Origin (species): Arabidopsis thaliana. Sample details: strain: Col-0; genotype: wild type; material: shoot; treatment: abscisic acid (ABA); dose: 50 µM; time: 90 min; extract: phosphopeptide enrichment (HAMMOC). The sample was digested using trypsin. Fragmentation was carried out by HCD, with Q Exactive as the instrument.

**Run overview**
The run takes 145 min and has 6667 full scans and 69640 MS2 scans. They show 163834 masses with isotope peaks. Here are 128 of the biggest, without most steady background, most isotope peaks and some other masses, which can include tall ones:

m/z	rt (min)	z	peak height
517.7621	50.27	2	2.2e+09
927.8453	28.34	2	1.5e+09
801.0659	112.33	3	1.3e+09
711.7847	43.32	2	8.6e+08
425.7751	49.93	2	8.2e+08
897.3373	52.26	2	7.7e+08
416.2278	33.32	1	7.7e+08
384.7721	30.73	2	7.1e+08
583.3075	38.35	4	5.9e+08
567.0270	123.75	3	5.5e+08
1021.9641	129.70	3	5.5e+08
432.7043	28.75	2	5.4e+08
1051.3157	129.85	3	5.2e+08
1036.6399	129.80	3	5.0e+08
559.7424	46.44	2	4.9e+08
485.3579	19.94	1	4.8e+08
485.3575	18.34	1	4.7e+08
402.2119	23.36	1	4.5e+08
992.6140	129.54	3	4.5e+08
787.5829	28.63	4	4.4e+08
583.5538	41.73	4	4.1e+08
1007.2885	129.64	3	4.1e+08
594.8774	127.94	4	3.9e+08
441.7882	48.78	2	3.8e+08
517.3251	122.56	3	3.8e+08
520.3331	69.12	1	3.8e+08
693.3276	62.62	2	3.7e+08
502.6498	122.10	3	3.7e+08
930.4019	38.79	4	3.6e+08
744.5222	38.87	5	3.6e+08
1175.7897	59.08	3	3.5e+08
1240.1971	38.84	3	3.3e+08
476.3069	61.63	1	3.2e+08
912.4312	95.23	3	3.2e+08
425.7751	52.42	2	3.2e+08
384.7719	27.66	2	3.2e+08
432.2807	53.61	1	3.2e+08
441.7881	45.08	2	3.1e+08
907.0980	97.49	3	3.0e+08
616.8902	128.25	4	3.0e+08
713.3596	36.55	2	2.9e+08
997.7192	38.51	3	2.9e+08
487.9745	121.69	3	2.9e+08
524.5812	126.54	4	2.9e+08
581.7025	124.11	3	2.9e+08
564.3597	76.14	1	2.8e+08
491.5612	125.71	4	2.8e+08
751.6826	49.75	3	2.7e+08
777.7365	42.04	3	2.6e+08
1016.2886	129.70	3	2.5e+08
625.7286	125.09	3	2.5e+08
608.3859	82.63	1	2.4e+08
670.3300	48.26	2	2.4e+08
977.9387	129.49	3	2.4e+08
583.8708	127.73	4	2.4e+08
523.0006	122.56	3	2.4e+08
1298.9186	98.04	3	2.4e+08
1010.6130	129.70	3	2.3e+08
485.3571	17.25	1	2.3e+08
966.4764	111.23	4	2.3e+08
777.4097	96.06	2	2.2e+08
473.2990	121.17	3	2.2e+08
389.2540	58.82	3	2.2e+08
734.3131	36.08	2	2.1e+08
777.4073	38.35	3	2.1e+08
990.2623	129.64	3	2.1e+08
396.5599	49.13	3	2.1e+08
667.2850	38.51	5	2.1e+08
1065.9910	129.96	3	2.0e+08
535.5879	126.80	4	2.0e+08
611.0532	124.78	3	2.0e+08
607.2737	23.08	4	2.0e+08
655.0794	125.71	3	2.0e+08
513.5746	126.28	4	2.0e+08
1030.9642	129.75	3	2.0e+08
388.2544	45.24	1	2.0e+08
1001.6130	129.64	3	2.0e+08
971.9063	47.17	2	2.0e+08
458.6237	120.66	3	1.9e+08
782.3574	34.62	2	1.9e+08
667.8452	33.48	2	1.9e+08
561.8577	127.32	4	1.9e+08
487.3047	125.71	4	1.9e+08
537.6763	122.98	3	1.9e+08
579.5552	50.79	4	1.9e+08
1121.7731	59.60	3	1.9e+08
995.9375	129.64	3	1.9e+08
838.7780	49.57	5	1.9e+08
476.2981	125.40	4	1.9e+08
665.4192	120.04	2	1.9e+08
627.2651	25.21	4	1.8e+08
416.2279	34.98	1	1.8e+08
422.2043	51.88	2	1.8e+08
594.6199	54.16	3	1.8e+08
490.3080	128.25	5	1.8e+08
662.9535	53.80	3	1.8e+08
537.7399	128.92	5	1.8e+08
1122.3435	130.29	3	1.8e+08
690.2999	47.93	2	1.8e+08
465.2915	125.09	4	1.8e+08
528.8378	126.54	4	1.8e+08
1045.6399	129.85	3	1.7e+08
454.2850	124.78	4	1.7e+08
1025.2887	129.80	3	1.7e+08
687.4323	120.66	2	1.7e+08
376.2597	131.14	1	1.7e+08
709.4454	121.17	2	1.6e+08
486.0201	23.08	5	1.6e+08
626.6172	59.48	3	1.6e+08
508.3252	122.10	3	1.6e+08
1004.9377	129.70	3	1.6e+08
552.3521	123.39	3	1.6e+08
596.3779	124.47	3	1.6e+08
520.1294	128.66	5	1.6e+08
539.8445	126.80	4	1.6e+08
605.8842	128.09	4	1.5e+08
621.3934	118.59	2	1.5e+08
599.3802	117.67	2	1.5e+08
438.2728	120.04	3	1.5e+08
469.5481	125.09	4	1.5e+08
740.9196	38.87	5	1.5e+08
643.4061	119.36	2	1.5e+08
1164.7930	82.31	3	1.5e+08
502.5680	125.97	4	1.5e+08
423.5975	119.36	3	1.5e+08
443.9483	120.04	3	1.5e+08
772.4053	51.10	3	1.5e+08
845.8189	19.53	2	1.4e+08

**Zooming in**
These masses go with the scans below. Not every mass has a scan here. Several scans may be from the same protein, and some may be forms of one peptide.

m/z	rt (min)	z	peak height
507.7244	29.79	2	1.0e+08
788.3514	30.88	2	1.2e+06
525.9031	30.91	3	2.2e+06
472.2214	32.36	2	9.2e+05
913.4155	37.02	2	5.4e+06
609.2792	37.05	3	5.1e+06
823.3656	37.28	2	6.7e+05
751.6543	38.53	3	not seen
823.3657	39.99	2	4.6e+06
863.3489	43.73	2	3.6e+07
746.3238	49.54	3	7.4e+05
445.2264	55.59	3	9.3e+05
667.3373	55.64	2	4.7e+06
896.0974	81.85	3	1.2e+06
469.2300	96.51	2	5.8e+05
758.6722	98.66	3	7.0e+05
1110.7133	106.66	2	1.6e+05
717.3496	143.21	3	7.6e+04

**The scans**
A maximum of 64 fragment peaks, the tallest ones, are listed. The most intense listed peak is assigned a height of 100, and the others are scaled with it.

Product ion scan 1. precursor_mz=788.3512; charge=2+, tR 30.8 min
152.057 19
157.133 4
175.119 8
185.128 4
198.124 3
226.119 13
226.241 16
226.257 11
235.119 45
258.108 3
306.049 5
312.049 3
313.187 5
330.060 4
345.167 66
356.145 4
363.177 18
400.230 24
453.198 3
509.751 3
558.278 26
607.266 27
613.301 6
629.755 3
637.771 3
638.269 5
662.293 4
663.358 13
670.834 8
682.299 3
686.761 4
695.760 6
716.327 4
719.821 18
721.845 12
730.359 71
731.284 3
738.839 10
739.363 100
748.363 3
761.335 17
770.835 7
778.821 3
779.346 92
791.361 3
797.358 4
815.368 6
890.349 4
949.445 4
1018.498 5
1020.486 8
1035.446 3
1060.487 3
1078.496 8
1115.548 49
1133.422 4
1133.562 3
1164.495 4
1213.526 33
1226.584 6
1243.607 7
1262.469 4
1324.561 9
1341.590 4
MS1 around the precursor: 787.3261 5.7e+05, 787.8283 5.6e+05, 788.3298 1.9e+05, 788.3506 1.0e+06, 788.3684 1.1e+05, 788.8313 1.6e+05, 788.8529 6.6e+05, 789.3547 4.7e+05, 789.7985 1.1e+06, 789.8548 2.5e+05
Marked peaks: 175.119: y1, 400.230: y3, 761.335: y6, 1213.526: y10, 607.266: y10++, 1341.590: y11, 719.821: y12++, 235.119: b2, 363.177: b3, 815.368: b7, 663.358: y6-H3PO4, 1018.498: y9-H3PO4, 509.751: y9-H3PO4++, 1115.548: y10-H3PO4, 558.278: y10-H3PO4++, 1243.607: y11-H3PO4, 1324.561: y11-NH3, 662.293: y11-H2O++, 670.834: y12-H3PO4++, 345.167: b3-H2O, 797.358: b7-H2O, 1078.496: b10-H3PO4, 739.363: parent-H3PO4++, 779.346: parent-H2O++, 198.124: internal PQ-CO, 226.119: internal PQ, 356.145: internal PEE, 453.198: internal PPEE
Putative peptide: HPQPPEEPPS[+79.9663]PQR
Certainty: very strong
Source protein: Methyl-CpG-binding domain-containing protein 8 (MBD8, Q9LME6)

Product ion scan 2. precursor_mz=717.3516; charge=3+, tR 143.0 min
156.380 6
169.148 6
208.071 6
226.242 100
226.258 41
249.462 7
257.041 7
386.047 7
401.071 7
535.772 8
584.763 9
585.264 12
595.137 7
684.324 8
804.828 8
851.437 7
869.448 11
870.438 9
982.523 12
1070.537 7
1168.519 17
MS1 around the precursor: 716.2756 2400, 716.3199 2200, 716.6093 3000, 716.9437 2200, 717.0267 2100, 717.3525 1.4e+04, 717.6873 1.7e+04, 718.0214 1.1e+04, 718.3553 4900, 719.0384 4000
Marked peaks: -
Putative peptide: not identified

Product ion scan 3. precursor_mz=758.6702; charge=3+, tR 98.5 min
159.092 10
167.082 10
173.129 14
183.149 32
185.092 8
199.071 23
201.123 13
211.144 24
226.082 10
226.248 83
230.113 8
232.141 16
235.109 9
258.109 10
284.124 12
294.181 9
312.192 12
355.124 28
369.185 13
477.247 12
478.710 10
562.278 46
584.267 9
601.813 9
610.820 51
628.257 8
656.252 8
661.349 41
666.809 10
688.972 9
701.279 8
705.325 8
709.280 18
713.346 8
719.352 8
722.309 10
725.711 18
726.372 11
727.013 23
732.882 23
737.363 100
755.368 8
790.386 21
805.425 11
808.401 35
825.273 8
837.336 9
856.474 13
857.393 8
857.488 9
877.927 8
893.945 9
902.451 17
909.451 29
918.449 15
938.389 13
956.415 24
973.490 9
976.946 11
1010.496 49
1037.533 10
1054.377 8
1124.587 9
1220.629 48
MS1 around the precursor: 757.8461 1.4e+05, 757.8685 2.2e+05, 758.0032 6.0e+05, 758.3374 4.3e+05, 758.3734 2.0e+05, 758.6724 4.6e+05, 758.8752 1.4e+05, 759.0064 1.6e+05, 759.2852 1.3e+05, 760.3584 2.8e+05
Marked peaks: 477.247: y4, 737.363: y6, 369.185: y6++, 808.401: y7, 909.451: y8, 1010.496: y9, 1220.629: y11, 610.820: y11++, 661.349: y12++, 902.451: y17++, 825.273: b8, 1054.377: b10, 719.352: y6-H2O, 790.386: y7-H2O, 601.813: y11-H2O++, 893.945: y17-NH3++, 976.946: y18-H2O++, 199.071: b2-H2O, 656.252: b7-H3PO4, 183.149: internal PL-CO, 211.144: internal PL, 230.113: internal QT, 258.109: internal DAA, 284.124: internal PDA, 294.181: internal TPL-H2O, 312.192: internal TPL, 584.267: internal PDAAQT, 159.092: imm W
Putative peptide: [+42.0106]-SSSS[+79.9663]PDAAQTPLTTAPYGSWK
Certainty: weak
Not ruled out: [+42.0106]-SS[+79.9663]SSPDAAQTPLTTAPYGSWK (very weak); [+42.0106]-S[+79.9663]SSSPDAAQTPLTTAPYGSWK (very weak); [+42.0106]-SSS[+79.9663]SPDAAQTPLTTAPYGSWK (very weak)
Source protein: Alpha/beta-Hydrolases superfamily protein (MAB16.20, F4K2Y3)

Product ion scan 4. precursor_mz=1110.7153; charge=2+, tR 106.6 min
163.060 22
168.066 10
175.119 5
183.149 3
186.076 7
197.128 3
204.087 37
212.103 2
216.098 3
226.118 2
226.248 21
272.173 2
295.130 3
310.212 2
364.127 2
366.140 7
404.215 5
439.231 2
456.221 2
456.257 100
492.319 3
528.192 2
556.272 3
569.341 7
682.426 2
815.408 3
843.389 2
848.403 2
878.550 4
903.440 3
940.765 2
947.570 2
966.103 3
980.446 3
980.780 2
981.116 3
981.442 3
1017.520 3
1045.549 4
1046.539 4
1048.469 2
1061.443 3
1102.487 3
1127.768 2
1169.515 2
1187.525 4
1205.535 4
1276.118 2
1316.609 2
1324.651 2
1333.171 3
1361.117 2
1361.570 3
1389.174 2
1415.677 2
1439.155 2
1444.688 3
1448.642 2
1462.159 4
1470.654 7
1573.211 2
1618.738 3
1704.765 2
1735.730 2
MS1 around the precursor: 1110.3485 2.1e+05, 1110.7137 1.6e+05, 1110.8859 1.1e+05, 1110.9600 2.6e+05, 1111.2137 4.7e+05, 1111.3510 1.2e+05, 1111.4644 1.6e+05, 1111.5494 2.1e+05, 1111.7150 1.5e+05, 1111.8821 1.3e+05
Marked peaks: -
Putative peptide: not identified

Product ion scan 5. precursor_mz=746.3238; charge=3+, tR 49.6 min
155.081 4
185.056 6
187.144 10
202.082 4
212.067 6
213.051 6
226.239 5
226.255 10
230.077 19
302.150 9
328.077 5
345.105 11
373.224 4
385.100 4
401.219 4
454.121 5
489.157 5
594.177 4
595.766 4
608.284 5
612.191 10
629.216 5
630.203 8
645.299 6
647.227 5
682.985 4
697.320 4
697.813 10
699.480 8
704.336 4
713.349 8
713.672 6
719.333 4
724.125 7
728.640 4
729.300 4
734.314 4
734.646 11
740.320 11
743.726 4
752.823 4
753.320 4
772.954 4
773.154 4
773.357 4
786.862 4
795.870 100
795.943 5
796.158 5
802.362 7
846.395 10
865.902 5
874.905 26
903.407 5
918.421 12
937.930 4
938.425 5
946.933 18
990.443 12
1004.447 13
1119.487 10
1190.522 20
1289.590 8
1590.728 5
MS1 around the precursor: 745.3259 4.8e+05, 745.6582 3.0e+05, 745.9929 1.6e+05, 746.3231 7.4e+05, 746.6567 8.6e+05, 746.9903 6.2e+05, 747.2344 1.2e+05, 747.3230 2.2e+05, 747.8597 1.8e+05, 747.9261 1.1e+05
Marked peaks: 608.284: y5, 802.362: y7, 903.407: y8, 990.443: y9, 1119.487: y10, 1190.522: y11, 595.766: y11++, 1289.590: y12, 645.299: y12++, 1590.728: y15, 795.870: y15++, 846.395: y16++, 874.905: y17++, 918.421: y18++, 946.933: y19++, 1004.447: y20++, 230.077: b2, 345.105: b3, 489.157: b5, 647.227: b7, 786.862: y15-H2O++, 865.902: y17-H2O++, 937.930: y19-H2O++, 938.425: y19-NH3++, 212.067: b2-H2O, 213.051: b2-NH3, 328.077: b3-NH3, 385.100: b4-NH3, 629.216: b7-H2O, 630.203: b7-NH3, 202.082: a2, 740.320: parent-H2O+++, 155.081: internal PG, 302.150: internal PGF, 401.219: internal PGFV
Putative peptide: DNDGSGTPGFVAESTGHQMSSR
Certainty: very strong
Source protein: Molybdopterin biosynthesis protein CNX1 (CNX1, Q39054)

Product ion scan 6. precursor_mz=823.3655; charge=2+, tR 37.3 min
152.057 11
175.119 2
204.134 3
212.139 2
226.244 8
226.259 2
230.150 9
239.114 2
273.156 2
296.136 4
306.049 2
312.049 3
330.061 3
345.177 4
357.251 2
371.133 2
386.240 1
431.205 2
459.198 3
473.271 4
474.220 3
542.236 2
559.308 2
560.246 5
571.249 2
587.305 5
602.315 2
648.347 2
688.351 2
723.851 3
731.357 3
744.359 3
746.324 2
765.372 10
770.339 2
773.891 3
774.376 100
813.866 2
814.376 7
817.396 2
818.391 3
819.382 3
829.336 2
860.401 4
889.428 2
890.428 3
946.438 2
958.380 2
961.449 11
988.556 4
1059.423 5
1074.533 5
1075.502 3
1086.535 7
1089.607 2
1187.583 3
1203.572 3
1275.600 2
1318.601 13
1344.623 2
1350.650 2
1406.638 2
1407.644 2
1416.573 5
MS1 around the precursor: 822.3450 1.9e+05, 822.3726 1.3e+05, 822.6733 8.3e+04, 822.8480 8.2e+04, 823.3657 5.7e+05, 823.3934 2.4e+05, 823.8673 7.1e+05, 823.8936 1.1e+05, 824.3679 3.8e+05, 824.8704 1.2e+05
Marked peaks: 204.134: y2, 371.133: y3, 571.249: y5, 829.336: y7, 958.380: y8, 1059.423: y9, 1416.573: y12, 230.150: b2, 345.177: b3, 474.220: b4, 587.305: b5, 688.351: b6, 817.396: b7, 946.438: b8, 1275.600: b11, 273.156: y3-H3PO4, 386.240: y4-H3PO4, 473.271: y5-H3PO4, 602.315: y6-H3PO4, 731.357: y7-H3PO4, 860.401: y8-H3PO4, 961.449: y9-H3PO4, 1074.533: y10-H3PO4, 1203.572: y11-H3PO4, 1318.601: y12-H3PO4, 723.851: y13-H3PO4++, 212.139: b2-H2O, 1344.623: b12-H3PO4, 559.308: a5, 774.376: parent-H3PO4++
Putative peptide: TKDELTEEESLS[+79.9663]GK
Certainty: very strong
Source protein: Probable aquaporin PIP2-6 (PIP2-6, Q9ZV07)

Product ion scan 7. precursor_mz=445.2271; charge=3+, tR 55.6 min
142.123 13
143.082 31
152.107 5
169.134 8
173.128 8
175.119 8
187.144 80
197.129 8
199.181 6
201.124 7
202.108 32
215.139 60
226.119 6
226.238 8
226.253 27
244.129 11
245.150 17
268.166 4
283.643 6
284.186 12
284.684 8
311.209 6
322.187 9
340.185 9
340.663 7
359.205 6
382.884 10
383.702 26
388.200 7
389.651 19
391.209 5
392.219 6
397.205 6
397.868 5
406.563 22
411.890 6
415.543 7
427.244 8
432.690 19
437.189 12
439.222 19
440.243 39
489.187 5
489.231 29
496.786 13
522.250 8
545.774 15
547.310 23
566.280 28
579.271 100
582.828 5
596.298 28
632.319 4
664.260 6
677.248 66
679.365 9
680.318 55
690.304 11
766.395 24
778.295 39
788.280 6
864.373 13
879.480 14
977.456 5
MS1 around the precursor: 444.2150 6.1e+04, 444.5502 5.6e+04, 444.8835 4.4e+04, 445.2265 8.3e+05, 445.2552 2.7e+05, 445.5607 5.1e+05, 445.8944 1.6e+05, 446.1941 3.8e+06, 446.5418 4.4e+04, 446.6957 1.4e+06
Marked peaks: 175.119: y1, 664.260: y5, 864.373: y7, 432.690: y7++, 977.456: y8, 489.231: y8++, 545.774: y9++, 596.298: y10++, 397.868: y10+++, 143.082: b2, 244.129: b3, 566.280: y5-H3PO4, 283.643: y5-H3PO4++, 679.365: y6-H3PO4, 340.185: y6-H3PO4++, 766.395: y7-H3PO4, 383.702: y7-H3PO4++, 879.480: y8-H3PO4, 496.786: y9-H3PO4++, 547.310: y10-H3PO4++, 582.828: y11-H3PO4++, 226.119: b3-H2O, 439.222: parent-H2O+++
Putative peptide: AATLLSLGS[+79.9663]HQR
Certainty: very strong
Source protein: Serine/threonine-protein kinase EDR1 (EDR1, Q9FPR3)

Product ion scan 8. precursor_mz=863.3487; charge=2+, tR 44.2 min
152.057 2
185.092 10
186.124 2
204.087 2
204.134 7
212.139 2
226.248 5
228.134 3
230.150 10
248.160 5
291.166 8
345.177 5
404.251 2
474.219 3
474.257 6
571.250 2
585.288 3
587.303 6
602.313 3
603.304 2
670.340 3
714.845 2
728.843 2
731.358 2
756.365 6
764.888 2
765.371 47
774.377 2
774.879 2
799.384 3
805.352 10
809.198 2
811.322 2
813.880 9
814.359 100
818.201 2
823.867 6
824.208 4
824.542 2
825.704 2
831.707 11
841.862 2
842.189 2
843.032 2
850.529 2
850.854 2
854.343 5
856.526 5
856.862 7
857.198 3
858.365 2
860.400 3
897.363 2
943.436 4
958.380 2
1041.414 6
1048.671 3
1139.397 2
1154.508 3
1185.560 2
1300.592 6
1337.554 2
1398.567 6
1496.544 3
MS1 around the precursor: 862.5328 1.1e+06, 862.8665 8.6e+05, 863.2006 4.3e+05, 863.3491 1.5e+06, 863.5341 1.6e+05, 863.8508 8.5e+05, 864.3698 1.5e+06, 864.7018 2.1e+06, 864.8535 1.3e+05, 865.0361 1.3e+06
Compared with scan 6, this peptide measures about 79.97 Da heavier. Recurring here: scan 6's b2, b3, b4, b5, y2, y5 and y8. Shifted by that mass: that scan's b7 to 897.363, y9 to 1139.397, y12 to 1496.544.
Marked peaks: 204.134: y2, 291.166: y3, 404.251: y4, 571.250: y5, 958.380: y8, 1139.397: y9, 1496.544: y12, 230.150: b2, 345.177: b3, 474.219: b4, 587.303: b5, 897.363: b7, 186.124: y2-H2O, 602.313: y6-H3PO4, 731.358: y7-H3PO4, 811.322: y7-H2O, 860.400: y8-H3PO4, 1041.414: y9-H3PO4, 1154.508: y10-H3PO4, 1398.567: y12-H3PO4, 212.139: b2-H2O, 670.340: b6-H3PO4, 799.384: b7-H3PO4, 1337.554: b11-H3PO4, 814.359: parent-H3PO4++, 854.343: parent-H2O++
Putative peptide: TKDELT[+79.9663]EEES[+79.9663]LSGK
Certainty: very strong
Source protein: Probable aquaporin PIP2-6 (PIP2-6, Q9ZV07)

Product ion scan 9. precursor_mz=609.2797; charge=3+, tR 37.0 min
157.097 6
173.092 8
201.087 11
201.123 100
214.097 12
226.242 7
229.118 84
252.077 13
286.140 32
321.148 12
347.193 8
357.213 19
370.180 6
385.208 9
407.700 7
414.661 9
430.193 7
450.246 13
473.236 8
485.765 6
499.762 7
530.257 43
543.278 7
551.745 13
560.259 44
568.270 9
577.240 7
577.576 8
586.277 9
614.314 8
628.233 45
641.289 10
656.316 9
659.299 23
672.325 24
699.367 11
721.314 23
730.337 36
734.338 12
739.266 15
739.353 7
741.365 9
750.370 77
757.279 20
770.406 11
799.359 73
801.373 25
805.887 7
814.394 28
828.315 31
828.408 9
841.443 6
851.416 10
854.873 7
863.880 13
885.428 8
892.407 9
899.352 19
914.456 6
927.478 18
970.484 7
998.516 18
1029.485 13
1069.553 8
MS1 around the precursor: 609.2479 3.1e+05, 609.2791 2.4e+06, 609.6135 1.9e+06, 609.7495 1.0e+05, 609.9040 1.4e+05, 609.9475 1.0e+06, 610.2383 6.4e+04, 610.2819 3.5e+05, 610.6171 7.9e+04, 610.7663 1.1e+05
Marked peaks: 347.193: y3, 628.233: y6, 757.279: y7, 828.315: y8, 414.661: y8++, 899.352: y9, 721.314: y14++, 799.359: y16++, 863.880: y17++, 229.118: b2, 286.140: b3, 385.208: b4, 699.367: b7, 814.394: b8, 407.700: b8++, 927.478: b9, 998.516: b10, 499.762: b10++, 1069.553: b11, 473.236: y5-H3PO4, 530.257: y6-H3PO4, 659.299: y7-H3PO4, 739.266: y7-H2O, 730.337: y8-H3PO4, 801.373: y9-H3PO4, 914.456: y10-H3PO4, 1029.485: y11-H3PO4, 672.325: y14-H3PO4++, 750.370: y16-H3PO4++, 854.873: y17-H2O++, 201.123: a2, 357.213: a4, 157.097: internal GV, 173.092: internal AE-CO, 201.087: internal AE, 430.193: internal ADKD
Putative peptide: VEGVADKDIAAEGGS[+79.9663]AEK
Certainty: very strong
Source protein: non-specific serine/threonine protein kinase (AT9943_LOCUS10040, A0A7G2EM74)

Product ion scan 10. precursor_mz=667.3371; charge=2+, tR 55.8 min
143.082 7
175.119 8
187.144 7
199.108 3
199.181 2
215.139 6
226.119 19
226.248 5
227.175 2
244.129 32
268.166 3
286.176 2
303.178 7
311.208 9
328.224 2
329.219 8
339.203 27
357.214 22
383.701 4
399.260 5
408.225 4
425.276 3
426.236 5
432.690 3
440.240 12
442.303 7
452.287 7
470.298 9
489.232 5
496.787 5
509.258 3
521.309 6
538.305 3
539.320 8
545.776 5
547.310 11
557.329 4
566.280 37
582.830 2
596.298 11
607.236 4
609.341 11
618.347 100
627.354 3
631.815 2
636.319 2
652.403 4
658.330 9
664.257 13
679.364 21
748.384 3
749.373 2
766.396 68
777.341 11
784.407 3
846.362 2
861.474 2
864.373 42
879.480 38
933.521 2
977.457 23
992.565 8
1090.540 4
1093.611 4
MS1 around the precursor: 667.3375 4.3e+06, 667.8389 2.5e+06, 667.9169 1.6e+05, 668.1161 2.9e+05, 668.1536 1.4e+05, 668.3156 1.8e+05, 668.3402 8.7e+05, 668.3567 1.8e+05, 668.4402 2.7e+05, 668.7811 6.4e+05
The same neutral mass as scan 7, at another charge and at about the same time. Recurring here: that scan's y1, y5, y7, y7++, y8, y8++, y9++ and y10++.
Marked peaks: 175.119: y1, 303.178: y2, 440.240: y3, 607.236: y4, 664.257: y5, 777.341: y6, 864.373: y7, 432.690: y7++, 977.457: y8, 489.232: y8++, 1090.540: y9, 545.776: y9++, 596.298: y10++, 631.815: y11++, 143.082: b2, 244.129: b3, 357.214: b4, 470.298: b5, 557.329: b6, 509.258: y4-H3PO4, 566.280: y5-H3PO4, 679.364: y6-H3PO4, 766.396: y7-H3PO4, 846.362: y7-H2O, 383.701: y7-H3PO4++, 879.480: y8-H3PO4, 992.565: y9-H3PO4, 496.787: y9-H3PO4++, 1093.611: y10-H3PO4, 547.310: y10-H3PO4++, 582.830: y11-H3PO4++, 226.119: b3-H2O, 339.203: b4-H2O, 452.287: b5-H2O, 539.320: b6-H2O, 652.403: b7-H2O, 933.521: b10-H3PO4, 329.219: a4, 442.303: a5, 618.347: parent-H3PO4++, 658.330: parent-H2O++, 187.144: internal TL-CO, 199.181: internal LL-CO, 215.139: internal TL, 227.175: internal LL, 268.166: internal ATL-H2O, 286.176: internal ATL, 328.224: internal TLL, 399.260: internal ATLL
Putative peptide: AATLLSLGS[+79.9663]HQR
Certainty: very strong
Source protein: Serine/threonine-protein kinase EDR1 (EDR1, Q9FPR3)

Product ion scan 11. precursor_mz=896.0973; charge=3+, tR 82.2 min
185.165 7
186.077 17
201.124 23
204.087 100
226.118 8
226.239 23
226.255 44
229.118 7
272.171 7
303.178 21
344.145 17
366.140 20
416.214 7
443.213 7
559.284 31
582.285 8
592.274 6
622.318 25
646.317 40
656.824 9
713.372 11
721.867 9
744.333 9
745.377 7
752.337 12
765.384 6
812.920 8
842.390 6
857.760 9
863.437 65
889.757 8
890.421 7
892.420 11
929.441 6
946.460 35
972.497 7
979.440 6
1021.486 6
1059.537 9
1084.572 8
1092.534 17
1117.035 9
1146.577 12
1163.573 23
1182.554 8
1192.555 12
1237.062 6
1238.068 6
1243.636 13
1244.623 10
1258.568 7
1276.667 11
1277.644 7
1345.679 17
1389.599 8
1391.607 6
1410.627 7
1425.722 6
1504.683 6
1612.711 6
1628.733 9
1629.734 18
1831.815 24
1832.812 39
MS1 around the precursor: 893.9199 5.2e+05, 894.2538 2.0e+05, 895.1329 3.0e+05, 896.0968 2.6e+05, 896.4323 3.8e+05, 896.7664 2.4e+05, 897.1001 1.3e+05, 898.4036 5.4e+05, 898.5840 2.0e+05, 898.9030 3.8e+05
Marked peaks: 559.284: y5, 646.317: y6, 745.377: y7, 946.460: y9, 1059.537: y10, 1146.577: y11, 1243.636: y12, 622.318: y12++, 1410.627: y13, 592.274: b5, 892.420: b9, 979.440: b10, 1092.534: b11, 1163.573: b12, 582.285: b12++, 1276.667: b13, 929.441: y9-NH3, 656.824: y13-H3PO4++, 1425.722: y14-H3PO4, 713.372: y14-H3PO4++, 1345.679: b14-H3PO4, 721.867: b15-H3PO4++, 765.384: b16-H3PO4++, 863.437: parent-H3PO4+++, 890.421: parent-NH3+++, 201.124: internal SL
Putative peptide: KYGQDGGSVSLALS[+79.9663]PSISNVSPNSNK
Certainty: very strong
Source protein: AT-hook motif nuclear-localized protein 11 (AHL11, Q8L7L5)

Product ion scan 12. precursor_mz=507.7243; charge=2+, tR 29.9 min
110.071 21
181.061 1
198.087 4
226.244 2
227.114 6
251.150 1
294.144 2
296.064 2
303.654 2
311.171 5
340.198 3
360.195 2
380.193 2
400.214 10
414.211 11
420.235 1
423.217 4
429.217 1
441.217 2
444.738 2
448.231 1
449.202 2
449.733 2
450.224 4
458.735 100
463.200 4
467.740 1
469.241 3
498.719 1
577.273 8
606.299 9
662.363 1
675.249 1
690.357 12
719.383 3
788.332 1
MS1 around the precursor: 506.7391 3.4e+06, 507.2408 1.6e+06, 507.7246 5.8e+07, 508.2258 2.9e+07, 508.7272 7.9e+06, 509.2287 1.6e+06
Marked peaks: 227.114: y2, 340.198: y3, 469.241: y4, 606.299: y5, 303.654: y5++, 719.383: y6, 360.195: y6++, 296.064: b2, 675.249: b5, 788.332: b6, 463.200: b7++, 198.087: b2-H3PO4, 311.171: b3-H3PO4, 448.231: b4-H3PO4, 577.273: b5-H3PO4, 690.357: b6-H3PO4, 414.211: b7-H3PO4++, 458.735: parent-H3PO4++, 498.719: parent-H2O++, 251.150: internal LH, 380.193: internal LHE, 110.071: imm H
Putative peptide: S[+79.9663]QLHELHA
Certainty: very strong
Source protein: Probable aquaporin PIP2-6 (PIP2-6, Q9ZV07)

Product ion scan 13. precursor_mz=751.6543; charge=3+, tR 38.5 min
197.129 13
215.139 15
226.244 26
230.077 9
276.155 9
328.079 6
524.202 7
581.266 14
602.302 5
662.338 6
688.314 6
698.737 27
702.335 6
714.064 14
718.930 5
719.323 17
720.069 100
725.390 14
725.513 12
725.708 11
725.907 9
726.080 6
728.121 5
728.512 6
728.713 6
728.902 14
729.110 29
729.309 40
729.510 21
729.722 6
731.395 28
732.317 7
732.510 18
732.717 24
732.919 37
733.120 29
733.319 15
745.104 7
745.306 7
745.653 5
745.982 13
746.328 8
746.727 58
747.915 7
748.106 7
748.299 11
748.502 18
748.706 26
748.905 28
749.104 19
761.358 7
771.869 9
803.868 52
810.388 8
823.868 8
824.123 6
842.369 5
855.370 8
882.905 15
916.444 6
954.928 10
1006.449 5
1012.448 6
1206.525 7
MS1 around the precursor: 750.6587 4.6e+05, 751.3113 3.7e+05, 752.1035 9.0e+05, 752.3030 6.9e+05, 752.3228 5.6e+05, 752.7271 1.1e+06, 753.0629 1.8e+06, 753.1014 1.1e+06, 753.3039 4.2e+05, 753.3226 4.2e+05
Compared with scan 5, the neutral mass is about 15.99 Da heavier. Shared peaks include scan 5's b2. Moved by the same mass, divided by the ion's charge: scan 5's y9 to 1006.449, y11 to 1206.525, y15++ to 803.868, y17++ to 882.905, y19++ to 954.928.
Marked peaks: 1006.449: y9, 1206.525: y11, 803.868: y15++, 882.905: y17++, 954.928: y19++, 1012.448: y20++, 230.077: b2, 746.328: y14-H2O++, 771.869: y15-CH4SO++, 328.079: b3-NH3, 745.653: parent-H2O+++, 745.982: parent-NH3+++
Putative peptide: DNDGSGTPGFVAESTGHQM[+15.9949]SSR
Certainty: strong
Source protein: Molybdopterin biosynthesis protein CNX1 (CNX1, Q39054)

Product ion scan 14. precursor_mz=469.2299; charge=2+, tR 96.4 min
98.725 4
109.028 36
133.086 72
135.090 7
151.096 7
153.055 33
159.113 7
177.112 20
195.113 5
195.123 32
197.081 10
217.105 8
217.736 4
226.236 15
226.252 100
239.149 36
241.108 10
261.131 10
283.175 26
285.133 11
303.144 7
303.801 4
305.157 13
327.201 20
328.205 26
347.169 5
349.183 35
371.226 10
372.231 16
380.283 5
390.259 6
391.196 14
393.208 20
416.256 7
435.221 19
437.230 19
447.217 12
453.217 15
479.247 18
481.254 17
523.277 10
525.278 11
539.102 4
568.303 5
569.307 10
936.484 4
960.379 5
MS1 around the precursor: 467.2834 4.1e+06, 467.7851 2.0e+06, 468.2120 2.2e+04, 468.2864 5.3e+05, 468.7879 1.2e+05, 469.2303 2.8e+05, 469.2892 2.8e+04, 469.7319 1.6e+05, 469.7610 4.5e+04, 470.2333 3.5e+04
Marked peaks: -
Putative peptide: unidentified

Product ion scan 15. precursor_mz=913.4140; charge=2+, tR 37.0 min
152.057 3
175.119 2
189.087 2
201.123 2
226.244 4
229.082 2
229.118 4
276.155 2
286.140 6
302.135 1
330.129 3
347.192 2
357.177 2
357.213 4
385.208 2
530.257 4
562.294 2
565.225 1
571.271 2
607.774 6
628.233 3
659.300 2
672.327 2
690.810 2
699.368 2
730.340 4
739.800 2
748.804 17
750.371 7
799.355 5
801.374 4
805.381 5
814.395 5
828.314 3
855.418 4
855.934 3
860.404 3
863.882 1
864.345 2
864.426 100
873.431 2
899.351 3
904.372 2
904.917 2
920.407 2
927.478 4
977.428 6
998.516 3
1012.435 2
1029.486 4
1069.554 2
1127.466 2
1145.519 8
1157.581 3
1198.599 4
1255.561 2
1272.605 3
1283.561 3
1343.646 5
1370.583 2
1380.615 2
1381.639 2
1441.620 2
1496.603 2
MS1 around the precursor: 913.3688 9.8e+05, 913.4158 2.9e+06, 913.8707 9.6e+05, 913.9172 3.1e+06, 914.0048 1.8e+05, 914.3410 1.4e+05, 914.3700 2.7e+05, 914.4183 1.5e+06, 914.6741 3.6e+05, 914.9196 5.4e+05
The same neutral mass as scan 9, at another charge and at about the same time. Shared peaks include scan 9's b10, b11, y3, y6, y8, y9, y16++ and y17++.
Marked peaks: 276.155: y2, 347.192: y3, 628.233: y6, 828.314: y8, 899.351: y9, 1012.435: y10, 1127.466: y11, 1255.561: y12, 1370.583: y13, 1441.620: y14, 799.355: y16++, 863.882: y17++, 229.118: b2, 286.140: b3, 385.208: b4, 571.271: b6, 699.368: b7, 814.395: b8, 927.478: b9, 998.516: b10, 1069.554: b11, 1198.599: b12, 530.257: y6-H3PO4, 659.300: y7-H3PO4, 730.340: y8-H3PO4, 801.374: y9-H3PO4, 1029.486: y11-H3PO4, 1157.581: y12-H3PO4, 1272.605: y13-H3PO4, 1343.646: y14-H3PO4, 672.327: y14-H3PO4++, 750.371: y16-H3PO4++, 201.123: a2, 357.213: a4, 864.426: parent-H3PO4++, 357.177: internal EGVA
Putative peptide: VEGVADKDIAAEGGS[+79.9663]AEK
Certainty: very strong
Source protein: non-specific serine/threonine protein kinase (AT9943_LOCUS10040, A0A7G2EM74)

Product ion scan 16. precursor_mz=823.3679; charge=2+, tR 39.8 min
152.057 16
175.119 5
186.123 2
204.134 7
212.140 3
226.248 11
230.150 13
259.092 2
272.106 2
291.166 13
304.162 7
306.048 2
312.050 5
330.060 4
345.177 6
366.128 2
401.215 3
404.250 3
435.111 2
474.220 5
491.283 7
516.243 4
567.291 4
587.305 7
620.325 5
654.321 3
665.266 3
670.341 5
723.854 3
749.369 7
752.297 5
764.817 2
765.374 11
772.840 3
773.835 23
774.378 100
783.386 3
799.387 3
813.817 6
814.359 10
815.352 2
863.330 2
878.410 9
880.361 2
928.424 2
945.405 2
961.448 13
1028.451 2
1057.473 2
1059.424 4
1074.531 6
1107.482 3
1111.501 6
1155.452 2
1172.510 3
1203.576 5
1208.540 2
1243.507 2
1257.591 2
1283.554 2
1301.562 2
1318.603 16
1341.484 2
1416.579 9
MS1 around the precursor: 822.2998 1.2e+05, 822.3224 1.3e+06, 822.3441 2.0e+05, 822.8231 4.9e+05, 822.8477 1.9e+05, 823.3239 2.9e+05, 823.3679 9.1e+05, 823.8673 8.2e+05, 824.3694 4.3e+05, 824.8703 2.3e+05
The same precursor as scan 6, but 3 min later. A modification may sit on another residue here, which would move the fragments between the two sites. Recurring here: that scan's b2, b3, b4, b5, y2, y9 and y12.
Marked peaks: 204.134: y2, 291.166: y3, 404.250: y4, 491.283: y5, 620.325: y6, 749.369: y7, 878.410: y8, 1059.424: y9, 1172.510: y10, 1301.562: y11, 1416.579: y12, 772.840: y13++, 230.150: b2, 345.177: b3, 474.220: b4, 587.305: b5, 1155.452: b9, 186.123: y2-H2O, 961.448: y9-H3PO4, 1074.531: y10-H3PO4, 1203.576: y11-H3PO4, 1318.603: y12-H3PO4, 723.854: y13-H3PO4++, 212.140: b2-H2O, 670.341: b6-H3PO4, 799.387: b7-H3PO4, 928.424: b8-H3PO4, 1057.473: b9-H3PO4, 1257.591: b11-H3PO4, 774.378: parent-H3PO4++, 814.359: parent-H2O++, 259.092: internal EE
Putative peptide: TKDELT[+79.9663]EEESLSGK
Certainty: very strong
Source protein: Probable aquaporin PIP2-6 (PIP2-6, Q9ZV07)

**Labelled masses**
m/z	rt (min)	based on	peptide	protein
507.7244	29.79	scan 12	S[+79.9663]QLHELHA	PIP2-6
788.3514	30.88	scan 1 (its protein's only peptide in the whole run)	HPQPPEEPPS[+79.9663]PQR	MBD8 (rests on one peptide)
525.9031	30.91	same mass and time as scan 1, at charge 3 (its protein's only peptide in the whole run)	HPQPPEEPPS[+79.9663]PQR	MBD8 (rests on one peptide)
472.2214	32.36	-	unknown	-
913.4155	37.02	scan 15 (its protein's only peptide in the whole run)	VEGVADKDIAAEGGS[+79.9663]AEK	non-specific serine/threonine protein kinase (A0A7G2EM74) (rests on one peptide)
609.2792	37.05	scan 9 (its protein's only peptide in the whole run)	VEGVADKDIAAEGGS[+79.9663]AEK	non-specific serine/threonine protein kinase (A0A7G2EM74) (rests on one peptide)
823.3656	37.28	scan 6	TKDELTEEESLS[+79.9663]GK	PIP2-6
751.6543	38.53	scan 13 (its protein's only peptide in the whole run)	DNDGSGTPGFVAESTGHQM[+15.9949]SSR	CNX1 (rests on one peptide)
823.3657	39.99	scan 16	TKDELT[+79.9663]EEESLSGK	PIP2-6
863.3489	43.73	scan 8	TKDELT[+79.9663]EEES[+79.9663]LSGK	PIP2-6
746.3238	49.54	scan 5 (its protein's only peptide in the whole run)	DNDGSGTPGFVAESTGHQMSSR	CNX1 (rests on one peptide)
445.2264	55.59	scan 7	AATLLSLGS[+79.9663]HQR	EDR1
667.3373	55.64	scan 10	AATLLSLGS[+79.9663]HQR	EDR1
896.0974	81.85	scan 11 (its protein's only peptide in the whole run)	KYGQDGGSVSLALS[+79.9663]PSISNVSPNSNK	AHL11 (rests on one peptide)
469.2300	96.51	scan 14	unknown	-
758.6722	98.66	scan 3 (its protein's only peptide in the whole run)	[+42.0106]-SSSS[+79.9663]PDAAQTPLTTAPYGSWK (site uncertain)	MAB16.20 (rests on one peptide)
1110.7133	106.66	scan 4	unknown	-
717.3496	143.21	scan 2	unknown	-

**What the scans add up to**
- Scans 6, 8, 12 and 16: 2 peptides of Probable aquaporin PIP2-6 (PIP2-6, Q9ZV07). These scans cover residues 2-15 and 282-289 of its 289 residues.